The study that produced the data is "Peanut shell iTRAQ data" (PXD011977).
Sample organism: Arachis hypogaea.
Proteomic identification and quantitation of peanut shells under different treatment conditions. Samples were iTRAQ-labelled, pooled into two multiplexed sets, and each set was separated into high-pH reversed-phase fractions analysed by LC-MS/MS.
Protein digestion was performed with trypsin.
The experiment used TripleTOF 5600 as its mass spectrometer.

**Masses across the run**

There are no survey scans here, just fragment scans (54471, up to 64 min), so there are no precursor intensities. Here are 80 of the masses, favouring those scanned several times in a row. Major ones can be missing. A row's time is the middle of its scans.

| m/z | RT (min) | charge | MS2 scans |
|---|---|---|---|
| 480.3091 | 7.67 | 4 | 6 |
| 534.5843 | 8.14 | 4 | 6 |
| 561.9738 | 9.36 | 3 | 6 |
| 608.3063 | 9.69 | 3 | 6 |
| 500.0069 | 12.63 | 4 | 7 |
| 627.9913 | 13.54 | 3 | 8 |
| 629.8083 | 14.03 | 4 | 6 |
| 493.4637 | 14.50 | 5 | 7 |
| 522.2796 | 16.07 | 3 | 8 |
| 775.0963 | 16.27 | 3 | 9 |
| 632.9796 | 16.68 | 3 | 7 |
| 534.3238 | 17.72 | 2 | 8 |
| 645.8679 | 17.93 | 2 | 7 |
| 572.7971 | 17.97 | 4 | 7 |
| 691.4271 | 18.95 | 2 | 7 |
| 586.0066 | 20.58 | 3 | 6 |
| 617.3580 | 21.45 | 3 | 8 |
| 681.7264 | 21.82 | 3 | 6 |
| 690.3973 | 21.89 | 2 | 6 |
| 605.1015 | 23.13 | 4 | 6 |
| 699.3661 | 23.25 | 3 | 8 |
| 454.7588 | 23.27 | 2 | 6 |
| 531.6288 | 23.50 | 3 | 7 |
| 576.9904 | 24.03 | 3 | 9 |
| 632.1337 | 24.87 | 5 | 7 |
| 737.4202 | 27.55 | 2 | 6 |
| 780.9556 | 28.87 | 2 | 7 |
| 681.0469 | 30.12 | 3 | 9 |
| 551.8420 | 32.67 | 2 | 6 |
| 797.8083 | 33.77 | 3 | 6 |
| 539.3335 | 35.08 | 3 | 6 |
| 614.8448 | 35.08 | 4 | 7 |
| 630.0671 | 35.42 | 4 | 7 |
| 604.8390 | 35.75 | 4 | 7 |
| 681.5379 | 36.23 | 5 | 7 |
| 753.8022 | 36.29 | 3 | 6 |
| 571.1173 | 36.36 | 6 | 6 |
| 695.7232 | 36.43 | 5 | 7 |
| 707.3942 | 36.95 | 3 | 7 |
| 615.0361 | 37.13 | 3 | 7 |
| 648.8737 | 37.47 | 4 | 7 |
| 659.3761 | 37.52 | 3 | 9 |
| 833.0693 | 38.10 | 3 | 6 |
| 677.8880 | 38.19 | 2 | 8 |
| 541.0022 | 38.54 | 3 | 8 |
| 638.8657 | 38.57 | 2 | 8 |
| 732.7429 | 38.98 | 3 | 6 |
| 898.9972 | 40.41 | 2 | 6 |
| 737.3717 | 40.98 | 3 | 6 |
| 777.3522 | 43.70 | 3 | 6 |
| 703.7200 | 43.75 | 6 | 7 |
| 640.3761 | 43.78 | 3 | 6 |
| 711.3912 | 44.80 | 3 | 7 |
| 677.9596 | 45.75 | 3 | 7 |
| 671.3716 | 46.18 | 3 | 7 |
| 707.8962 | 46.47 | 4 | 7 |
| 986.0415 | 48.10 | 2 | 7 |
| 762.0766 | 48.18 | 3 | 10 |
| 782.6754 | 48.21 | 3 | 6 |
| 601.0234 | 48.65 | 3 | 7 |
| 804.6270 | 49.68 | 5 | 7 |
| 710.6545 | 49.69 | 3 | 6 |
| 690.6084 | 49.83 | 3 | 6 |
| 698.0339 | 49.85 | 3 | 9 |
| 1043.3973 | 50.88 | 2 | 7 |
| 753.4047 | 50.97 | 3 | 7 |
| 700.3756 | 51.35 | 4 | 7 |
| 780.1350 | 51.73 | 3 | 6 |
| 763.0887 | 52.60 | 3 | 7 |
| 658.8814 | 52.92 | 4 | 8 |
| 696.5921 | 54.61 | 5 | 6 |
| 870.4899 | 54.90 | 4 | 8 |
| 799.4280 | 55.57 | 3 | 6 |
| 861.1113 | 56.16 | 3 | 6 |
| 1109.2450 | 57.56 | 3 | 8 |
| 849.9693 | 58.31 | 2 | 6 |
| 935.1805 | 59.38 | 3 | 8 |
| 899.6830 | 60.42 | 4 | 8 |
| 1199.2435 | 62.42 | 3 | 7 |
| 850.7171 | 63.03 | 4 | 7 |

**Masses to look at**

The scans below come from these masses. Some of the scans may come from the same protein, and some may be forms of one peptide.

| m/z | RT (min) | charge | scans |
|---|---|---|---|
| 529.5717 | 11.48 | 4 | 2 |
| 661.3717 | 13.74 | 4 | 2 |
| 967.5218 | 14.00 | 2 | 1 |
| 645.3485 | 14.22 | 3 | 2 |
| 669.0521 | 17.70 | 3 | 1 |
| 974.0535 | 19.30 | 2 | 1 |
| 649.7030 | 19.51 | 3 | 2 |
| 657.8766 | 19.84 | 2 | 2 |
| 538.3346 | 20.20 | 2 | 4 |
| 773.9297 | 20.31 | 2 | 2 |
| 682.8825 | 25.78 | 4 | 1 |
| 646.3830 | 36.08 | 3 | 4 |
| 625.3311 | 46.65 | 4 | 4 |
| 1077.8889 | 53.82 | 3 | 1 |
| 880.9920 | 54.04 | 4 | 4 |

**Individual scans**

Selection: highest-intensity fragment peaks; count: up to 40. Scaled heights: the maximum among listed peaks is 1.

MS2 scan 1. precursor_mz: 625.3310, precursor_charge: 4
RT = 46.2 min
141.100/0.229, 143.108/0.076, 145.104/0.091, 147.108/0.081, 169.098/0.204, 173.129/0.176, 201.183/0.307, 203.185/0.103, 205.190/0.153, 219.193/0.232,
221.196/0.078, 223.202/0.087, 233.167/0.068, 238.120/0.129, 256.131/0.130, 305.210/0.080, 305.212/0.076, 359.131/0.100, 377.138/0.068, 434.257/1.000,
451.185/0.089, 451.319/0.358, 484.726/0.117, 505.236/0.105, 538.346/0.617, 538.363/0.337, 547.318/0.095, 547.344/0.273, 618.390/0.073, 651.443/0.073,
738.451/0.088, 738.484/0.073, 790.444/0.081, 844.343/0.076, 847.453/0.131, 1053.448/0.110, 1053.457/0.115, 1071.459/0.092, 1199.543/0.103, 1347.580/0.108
Explained peaks: [(305.212, "cleaved tag"), (451.319, "y1"), (538.346, "y2"), (844.343, "b7"), (1053.457, "b10-18"), (1071.459, "b10")]
Putative peptide: DYVEAHEAVGENK[iTRAQ8plex]VDSK[iTRAQ8plex]
Reliability: moderate, 70%

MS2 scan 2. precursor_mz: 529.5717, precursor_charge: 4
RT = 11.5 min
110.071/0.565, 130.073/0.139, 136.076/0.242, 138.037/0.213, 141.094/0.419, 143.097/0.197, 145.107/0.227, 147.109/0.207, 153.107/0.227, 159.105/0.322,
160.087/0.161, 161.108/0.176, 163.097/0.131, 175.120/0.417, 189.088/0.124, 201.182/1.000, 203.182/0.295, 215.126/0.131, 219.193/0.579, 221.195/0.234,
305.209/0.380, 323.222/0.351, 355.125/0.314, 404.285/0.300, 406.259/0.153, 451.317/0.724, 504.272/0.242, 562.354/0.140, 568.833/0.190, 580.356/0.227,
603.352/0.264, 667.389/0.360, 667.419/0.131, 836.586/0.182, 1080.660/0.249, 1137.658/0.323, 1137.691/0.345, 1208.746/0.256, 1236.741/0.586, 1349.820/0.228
Explained peaks: [(404.285, "b1"), (451.317, "y1"), (562.354, "y2-18"), (580.356, "y2"), (667.389, "y3"), (836.586, "b2"), (1080.660, "b4"), (1137.658, "b5"), (1208.746, "a6"), (1236.741, "b6"), (1349.820, "b7")]
Putative peptide: [iTRAQ8plex]-VK[iTRAQ8plex]EDGVLVSEK[iTRAQ8plex]
Reliability: very high, 99%

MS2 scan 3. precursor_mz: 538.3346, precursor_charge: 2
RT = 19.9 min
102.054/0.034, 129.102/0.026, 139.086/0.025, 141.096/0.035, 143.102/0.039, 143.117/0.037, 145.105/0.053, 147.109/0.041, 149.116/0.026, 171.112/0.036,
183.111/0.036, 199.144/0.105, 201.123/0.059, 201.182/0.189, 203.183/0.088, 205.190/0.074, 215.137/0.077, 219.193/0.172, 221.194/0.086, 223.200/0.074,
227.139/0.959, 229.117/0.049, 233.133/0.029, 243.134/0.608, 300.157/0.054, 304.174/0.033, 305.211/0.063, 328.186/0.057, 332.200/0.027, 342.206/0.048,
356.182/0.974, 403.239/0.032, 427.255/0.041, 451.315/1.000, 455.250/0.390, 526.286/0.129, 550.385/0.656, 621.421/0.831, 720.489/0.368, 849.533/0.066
Explained peaks: [(102.054, "Imm-E"), (143.117, "internal VA-28"), (171.112, "internal VA"), (199.144, "a2"), (201.123, "internal EV-28"), (215.137, "internal LE-28"), (227.139, "b2"), (229.117, "internal EV"), (243.134, "internal LE"), (300.157, "internal EVA"), (305.211, "cleaved tag"), (328.186, "a3"), (356.182, "b3"), (427.255, "a4"), (451.315, "y1"), (455.250, "b4"), (526.286, "b5"), (550.385, "y2"), (621.421, "y3"), (720.489, "y4"), (849.533, "y5")]
Putative peptide: [Acetyl]-ALEVAVK[iTRAQ8plex]
Reliability: high, 95%

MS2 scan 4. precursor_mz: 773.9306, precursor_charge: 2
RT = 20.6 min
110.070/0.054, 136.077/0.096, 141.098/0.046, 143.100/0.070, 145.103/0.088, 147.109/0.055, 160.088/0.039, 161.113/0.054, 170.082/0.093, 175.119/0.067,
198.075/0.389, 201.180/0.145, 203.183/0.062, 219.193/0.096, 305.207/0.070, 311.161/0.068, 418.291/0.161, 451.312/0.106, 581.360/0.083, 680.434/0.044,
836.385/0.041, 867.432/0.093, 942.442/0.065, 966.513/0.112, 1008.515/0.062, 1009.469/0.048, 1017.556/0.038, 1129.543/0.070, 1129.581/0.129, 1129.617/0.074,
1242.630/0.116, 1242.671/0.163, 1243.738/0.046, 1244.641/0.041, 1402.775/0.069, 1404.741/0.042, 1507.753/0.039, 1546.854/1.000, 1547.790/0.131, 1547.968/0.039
Explained peaks: [(136.077, "Imm-Y"), (175.119, "y1"), (418.291, "b1"), (581.360, "b2"), (680.434, "b3"), (867.432, "y8"), (966.513, "y9"), (1129.581, "y10"), (1546.854, "prec")]
Putative peptide: [iTRAQ8plex]-LYVGSQSLGYR
Reliability: high, 90%

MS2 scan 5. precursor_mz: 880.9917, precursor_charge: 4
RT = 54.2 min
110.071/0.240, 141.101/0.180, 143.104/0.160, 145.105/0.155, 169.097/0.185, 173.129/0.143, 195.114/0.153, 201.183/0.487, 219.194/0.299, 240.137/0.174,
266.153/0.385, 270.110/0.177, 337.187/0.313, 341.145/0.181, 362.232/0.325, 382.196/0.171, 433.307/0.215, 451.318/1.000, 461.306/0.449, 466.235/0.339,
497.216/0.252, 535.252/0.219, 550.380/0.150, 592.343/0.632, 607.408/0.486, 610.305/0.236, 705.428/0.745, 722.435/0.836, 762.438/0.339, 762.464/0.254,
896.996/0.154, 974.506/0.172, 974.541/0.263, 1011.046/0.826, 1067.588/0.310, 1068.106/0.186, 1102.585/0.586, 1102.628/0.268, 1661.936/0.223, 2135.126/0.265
Explained peaks: no ion series assigned
Putative peptide: unknown
Part of the spectrum fits: [iTRAQ8plex]-GVMLGPDQPVILHMLDIPPAAESLNGVK[iTRAQ8plex] [z=4] - y1 451.318, b2 461.306, b3 592.343, y3 607.408, b4 705.428, b8 1102.585, b13 1661.936

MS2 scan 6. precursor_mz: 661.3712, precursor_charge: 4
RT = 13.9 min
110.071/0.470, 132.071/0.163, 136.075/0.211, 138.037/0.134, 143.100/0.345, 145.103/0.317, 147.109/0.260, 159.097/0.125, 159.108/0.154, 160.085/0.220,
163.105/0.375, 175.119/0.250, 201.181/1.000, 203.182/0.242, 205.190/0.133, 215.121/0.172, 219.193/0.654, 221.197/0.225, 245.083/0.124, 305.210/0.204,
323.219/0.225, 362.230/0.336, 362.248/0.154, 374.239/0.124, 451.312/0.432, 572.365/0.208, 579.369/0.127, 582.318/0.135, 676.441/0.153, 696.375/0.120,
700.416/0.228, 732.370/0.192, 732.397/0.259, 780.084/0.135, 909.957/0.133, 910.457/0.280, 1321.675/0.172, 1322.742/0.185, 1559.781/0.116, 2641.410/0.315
Explained peaks: [(136.075, "Imm-Y"), (175.119, "y1"), (305.210, "cleaved tag"), (732.370, "y6"), (909.957, "y16^2"), (910.457, "y16^2 iso1")]
Putative peptide: [iTRAQ8plex]-SK[iTRAQ8plex]PSLGNRPSYDWNTVGR
Reliability: low, 60%

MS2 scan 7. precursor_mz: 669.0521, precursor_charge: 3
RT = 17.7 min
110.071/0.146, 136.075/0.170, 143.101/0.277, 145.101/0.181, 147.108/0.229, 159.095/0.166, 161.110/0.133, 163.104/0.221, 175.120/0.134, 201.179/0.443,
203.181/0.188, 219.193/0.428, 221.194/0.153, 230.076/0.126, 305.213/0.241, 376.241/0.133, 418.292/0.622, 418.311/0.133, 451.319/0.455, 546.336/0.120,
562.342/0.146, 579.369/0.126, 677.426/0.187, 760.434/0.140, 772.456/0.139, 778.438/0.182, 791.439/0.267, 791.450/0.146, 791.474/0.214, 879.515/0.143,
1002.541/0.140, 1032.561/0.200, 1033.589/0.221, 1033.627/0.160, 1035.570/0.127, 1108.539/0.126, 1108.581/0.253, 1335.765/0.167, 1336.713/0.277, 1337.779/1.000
Explained peaks: [(305.213, "cleaved tag"), (418.292, "b1"), (451.319, "y1"), (562.342, "y2-17"), (579.369, "y2"), (772.456, "b4"), (791.450, "y4"), (1002.541, "b6")]
Putative peptide: [iTRAQ8plex]-LPEQETVLPDQK[iTRAQ8plex]
Reliability: very high, 99%

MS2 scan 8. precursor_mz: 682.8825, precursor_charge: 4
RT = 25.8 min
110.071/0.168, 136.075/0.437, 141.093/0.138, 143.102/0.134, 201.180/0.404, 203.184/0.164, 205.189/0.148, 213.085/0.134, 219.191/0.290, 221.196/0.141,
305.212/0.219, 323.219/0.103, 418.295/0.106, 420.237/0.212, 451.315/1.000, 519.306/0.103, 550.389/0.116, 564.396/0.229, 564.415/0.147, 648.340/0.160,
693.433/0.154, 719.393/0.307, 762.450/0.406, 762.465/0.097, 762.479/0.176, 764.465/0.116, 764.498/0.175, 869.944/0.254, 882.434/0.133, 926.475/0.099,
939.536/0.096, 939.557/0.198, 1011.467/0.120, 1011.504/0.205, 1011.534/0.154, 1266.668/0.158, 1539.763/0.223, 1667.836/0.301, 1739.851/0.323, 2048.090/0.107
Explained peaks: [(305.212, "cleaved tag"), (451.315, "y1"), (564.396, "y2"), (693.433, "y3"), (764.465, "y4"), (869.944, "b11^2"), (926.475, "b12^2"), (939.557, "b3"), (1266.668, "b6"), (1539.763, "b9"), (1667.836, "b10")]
Putative peptide: [iTRAQ8plex]-SK[iTRAQ8plex]DPN[Deamidated]DGSEQALLAELK[iTRAQ8plex]
Reliability: moderate, 75%

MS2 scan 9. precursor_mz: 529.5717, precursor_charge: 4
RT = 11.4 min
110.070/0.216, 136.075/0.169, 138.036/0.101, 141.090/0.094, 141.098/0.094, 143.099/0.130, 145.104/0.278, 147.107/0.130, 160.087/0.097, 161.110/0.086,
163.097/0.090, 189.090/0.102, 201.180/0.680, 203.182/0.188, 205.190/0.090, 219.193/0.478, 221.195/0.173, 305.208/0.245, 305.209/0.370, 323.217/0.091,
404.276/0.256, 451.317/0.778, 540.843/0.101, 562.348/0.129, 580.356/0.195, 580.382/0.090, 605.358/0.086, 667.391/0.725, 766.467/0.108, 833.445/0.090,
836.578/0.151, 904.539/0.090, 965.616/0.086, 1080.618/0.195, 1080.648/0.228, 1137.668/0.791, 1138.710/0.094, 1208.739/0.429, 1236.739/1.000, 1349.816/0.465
The same precursor as scan 2 and at about the same time. The peaks in common include scan 2's b2, b4, b5, b6, b7, y1, y2 and y3.
Explained peaks: [(305.209, "cleaved tag"), (404.276, "b1"), (451.317, "y1"), (562.348, "y2-18"), (580.356, "y2"), (667.391, "y3"), (766.467, "y4"), (836.578, "b2"), (965.616, "b3"), (1080.648, "b4"), (1137.668, "b5"), (1208.739, "a6"), (1236.739, "b6"), (1349.816, "b7")]
Putative peptide: [iTRAQ8plex]-VK[iTRAQ8plex]EDGVLVSEK[iTRAQ8plex]
Reliability: very high, 99%

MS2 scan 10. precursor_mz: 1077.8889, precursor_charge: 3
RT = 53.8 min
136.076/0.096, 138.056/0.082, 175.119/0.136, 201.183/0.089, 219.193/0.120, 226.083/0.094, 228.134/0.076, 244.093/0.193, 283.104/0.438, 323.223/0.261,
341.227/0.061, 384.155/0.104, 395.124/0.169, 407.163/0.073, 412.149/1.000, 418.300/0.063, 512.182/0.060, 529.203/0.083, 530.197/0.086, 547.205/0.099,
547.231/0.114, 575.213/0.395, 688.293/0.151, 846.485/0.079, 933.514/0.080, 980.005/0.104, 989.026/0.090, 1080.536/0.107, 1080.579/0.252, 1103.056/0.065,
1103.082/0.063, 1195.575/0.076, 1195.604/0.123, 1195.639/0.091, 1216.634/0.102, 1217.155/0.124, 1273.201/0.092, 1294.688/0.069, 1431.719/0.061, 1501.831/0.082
Explained peaks: no ion series assigned
Putative peptide: no peptide assigned

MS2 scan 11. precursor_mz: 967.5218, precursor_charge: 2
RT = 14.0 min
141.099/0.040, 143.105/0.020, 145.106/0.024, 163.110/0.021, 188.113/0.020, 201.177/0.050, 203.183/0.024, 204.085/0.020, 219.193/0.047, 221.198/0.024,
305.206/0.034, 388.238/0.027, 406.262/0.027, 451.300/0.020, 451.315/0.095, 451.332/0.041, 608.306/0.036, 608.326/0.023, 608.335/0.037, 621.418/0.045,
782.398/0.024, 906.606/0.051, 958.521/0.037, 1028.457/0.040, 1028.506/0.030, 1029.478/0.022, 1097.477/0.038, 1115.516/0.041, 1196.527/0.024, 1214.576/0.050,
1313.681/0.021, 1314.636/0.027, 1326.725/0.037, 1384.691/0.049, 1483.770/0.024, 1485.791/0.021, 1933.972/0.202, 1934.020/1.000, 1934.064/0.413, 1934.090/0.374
Explained peaks: [(406.262, "b1"), (451.315, "y1"), (608.326, "b3"), (621.418, "y3"), (782.398, "b5"), (906.606, "y6"), (958.521, "prec-18^2"), (1028.457, "b7"), (1097.477, "b8-18"), (1196.527, "b9-18"), (1214.576, "b9"), (1326.725, "y10"), (1384.691, "b11")]
Putative peptide: [iTRAQ8plex]-TSDSSMDSVVAVK[iTRAQ8plex]
Reliability: high, 90%

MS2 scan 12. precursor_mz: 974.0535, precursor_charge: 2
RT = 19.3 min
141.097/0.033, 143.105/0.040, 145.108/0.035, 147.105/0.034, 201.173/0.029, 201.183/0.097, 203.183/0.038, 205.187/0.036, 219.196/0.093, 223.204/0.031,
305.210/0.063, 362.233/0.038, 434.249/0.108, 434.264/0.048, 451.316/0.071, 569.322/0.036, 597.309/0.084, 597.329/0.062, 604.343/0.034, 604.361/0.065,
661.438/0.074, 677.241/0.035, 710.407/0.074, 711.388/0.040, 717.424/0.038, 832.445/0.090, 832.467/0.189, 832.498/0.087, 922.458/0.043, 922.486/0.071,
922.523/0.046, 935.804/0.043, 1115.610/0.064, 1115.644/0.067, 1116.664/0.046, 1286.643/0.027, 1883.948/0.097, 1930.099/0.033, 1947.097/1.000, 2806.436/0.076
Explained peaks: [(305.210, "cleaved tag"), (362.233, "b1"), (451.316, "y1"), (604.361, "b3"), (832.467, "b5"), (1115.644, "y7"), (1286.643, "b9"), (1947.097, "prec")]
Putative peptide: [iTRAQ8plex]-GLEIDPNNEPLK[iTRAQ8plex]
Reliability: high, 90%

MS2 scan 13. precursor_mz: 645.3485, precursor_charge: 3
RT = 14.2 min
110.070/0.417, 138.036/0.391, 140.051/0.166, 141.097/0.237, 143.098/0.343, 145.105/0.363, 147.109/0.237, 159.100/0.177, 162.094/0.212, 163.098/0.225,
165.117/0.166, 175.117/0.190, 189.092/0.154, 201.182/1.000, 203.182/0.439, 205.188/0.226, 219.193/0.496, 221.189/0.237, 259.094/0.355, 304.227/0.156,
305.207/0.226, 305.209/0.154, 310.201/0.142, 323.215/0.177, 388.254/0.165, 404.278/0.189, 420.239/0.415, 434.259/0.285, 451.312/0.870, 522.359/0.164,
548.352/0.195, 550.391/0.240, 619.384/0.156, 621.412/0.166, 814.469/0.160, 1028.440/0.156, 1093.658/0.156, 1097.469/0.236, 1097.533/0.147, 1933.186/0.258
Same neutral mass as scan 11, at another charge and at about the same time. Shared peaks include scan 11's b7, y1 and y3.
Explained peaks: [(451.312, "y1"), (550.391, "y2"), (621.412, "y3"), (1028.440, "b7"), (1097.469, "b8-18")]
Putative peptide: [iTRAQ8plex]-TSDSSMDSVVAVK[iTRAQ8plex]
Reliability: high, 90%

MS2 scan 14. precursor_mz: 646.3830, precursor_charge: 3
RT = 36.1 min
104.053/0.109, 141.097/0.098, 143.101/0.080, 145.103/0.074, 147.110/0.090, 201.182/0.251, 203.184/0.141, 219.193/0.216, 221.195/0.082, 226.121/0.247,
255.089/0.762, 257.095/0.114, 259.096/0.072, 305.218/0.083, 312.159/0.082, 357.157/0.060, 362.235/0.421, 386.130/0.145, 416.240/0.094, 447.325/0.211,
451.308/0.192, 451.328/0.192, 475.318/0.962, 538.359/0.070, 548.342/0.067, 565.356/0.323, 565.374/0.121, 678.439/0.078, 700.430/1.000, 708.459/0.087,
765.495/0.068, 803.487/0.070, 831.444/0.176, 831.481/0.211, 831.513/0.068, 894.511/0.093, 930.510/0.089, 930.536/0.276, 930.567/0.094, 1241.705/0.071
Explained peaks: [(104.053, "Imm-M"), (357.157, "internal PQM"), (362.235, "b1"), (447.325, "a2"), (475.318, "b2"), (548.342, "y2-17"), (565.356, "y2"), (678.439, "y3"), (700.430, "b4"), (831.481, "b5"), (894.511, "y5"), (930.536, "b6"), (1241.705, "b9-18")]
Putative peptide: [iTRAQ8plex]-GLPQMVIESINK[iTRAQ8plex]
Reliability: very high, 99%

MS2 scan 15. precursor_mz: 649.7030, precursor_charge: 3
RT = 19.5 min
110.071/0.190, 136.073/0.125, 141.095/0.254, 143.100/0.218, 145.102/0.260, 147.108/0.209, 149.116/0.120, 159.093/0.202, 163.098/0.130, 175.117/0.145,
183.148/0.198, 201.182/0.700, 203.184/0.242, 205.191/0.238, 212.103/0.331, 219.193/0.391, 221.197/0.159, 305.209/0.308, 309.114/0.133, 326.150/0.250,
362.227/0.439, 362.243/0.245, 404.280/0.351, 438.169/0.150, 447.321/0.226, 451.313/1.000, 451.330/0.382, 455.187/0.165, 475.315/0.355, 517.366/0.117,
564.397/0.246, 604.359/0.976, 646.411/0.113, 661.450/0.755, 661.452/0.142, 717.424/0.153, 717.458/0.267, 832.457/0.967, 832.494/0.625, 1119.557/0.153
Same neutral mass as scan 12, in a different charge state and at about the same time. Recurring here: that scan's b1, b3, b5 and y1.
Explained peaks: [(305.209, "cleaved tag"), (362.227, "b1"), (447.321, "a2"), (451.313, "y1"), (455.187, "internal PNNE"), (475.315, "b2"), (564.397, "y2"), (604.359, "b3"), (661.452, "y3"), (717.458, "b4"), (832.457, "b5")]
Putative peptide: [iTRAQ8plex]-GLEIDPNNEPLK[iTRAQ8plex]
Reliability: very high, 99%

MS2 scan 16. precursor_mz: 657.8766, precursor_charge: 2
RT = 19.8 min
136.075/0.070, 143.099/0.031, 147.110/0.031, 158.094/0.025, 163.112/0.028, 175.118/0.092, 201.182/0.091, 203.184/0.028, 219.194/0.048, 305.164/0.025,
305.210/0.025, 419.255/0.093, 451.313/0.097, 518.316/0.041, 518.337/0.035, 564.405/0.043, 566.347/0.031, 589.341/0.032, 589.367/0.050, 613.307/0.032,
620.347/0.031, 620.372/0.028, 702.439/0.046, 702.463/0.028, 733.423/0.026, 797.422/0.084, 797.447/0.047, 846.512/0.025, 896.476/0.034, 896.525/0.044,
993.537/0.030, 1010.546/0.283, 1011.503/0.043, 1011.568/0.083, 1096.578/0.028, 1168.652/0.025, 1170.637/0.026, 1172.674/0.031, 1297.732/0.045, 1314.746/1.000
Explained peaks: [(136.075, "Imm-Y"), (158.094, "y1-17"), (175.118, "y1"), (305.164, "y2-17"), (305.210, "cleaved tag"), (419.255, "b1"), (518.316, "b2"), (589.367, "b3"), (613.307, "y4"), (702.439, "b4"), (797.422, "y6"), (1314.746, "prec")]
Putative peptide: [iTRAQ8plex]-NVALYQFR
Reliability: very high, 99%

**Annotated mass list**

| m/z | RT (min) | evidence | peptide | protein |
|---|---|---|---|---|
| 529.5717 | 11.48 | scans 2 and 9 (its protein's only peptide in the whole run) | [iTRAQ8plex]-VK[iTRAQ8plex]EDGVLVSEK[iTRAQ8plex] | WPP domain-containing protein (A0A445EE22) (rests on one peptide) |
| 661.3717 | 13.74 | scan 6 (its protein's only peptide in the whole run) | [iTRAQ8plex]-SK[iTRAQ8plex]PSLGNRPSYDWNTVGR (uncertain) | RING-type E3 ubiquitin transferase (A0A445B1C0), if the peptide is right (rests on one peptide) |
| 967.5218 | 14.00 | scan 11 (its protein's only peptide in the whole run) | [iTRAQ8plex]-TSDSSMDSVVAVK[iTRAQ8plex] | Uncharacterized protein (A0A445AIP1) (rests on one peptide) |
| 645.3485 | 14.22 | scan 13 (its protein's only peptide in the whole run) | [iTRAQ8plex]-TSDSSMDSVVAVK[iTRAQ8plex] | Uncharacterized protein (A0A445AIP1) (rests on one peptide) |
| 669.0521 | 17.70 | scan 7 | [iTRAQ8plex]-LPEQETVLPDQK[iTRAQ8plex] | Histone deacetylation protein Rxt3 (A0A445BIY5) |
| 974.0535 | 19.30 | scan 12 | [iTRAQ8plex]-GLEIDPNNEPLK[iTRAQ8plex] | STI1 domain-containing protein (A0A444Z8W1) |
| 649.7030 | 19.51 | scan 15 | [iTRAQ8plex]-GLEIDPNNEPLK[iTRAQ8plex] | STI1 domain-containing protein (A0A444Z8W1) |
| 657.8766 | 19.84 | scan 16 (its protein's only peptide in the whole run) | [iTRAQ8plex]-NVALYQFR | Proteasome subunit beta (N1NJN8) (rests on one peptide) |
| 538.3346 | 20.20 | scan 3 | [Acetyl]-ALEVAVK[iTRAQ8plex] | Glutathione S-transferase (A0A444XU46) |
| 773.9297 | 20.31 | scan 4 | [iTRAQ8plex]-LYVGSQSLGYR | Actin-related protein 4 (A0A444XDK0) |
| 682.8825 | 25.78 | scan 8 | [iTRAQ8plex]-SK[iTRAQ8plex]DPN[Deamidated]DGSEQALLAELK[iTRAQ8plex] (uncertain) | Glutathione S-transferase (A0A444XU46), if the peptide is right |
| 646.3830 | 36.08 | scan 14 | [iTRAQ8plex]-GLPQMVIESINK[iTRAQ8plex] | Actin-related protein 4 (A0A444XDK0) |
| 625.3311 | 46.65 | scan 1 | DYVEAHEAVGENK[iTRAQ8plex]VDSK[iTRAQ8plex] (uncertain) | Histone deacetylation protein Rxt3 (A0A445BIY5), if the peptide is right |
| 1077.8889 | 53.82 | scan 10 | no label | - |
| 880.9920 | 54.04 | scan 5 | no label | - |

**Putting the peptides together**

- Scans 4 and 14: 2 peptides of Actin-related protein 4 (Ahy_B09g095325, A0A444XDK0). These scans cover residues 73-83 and 334-345 of its 439 residues.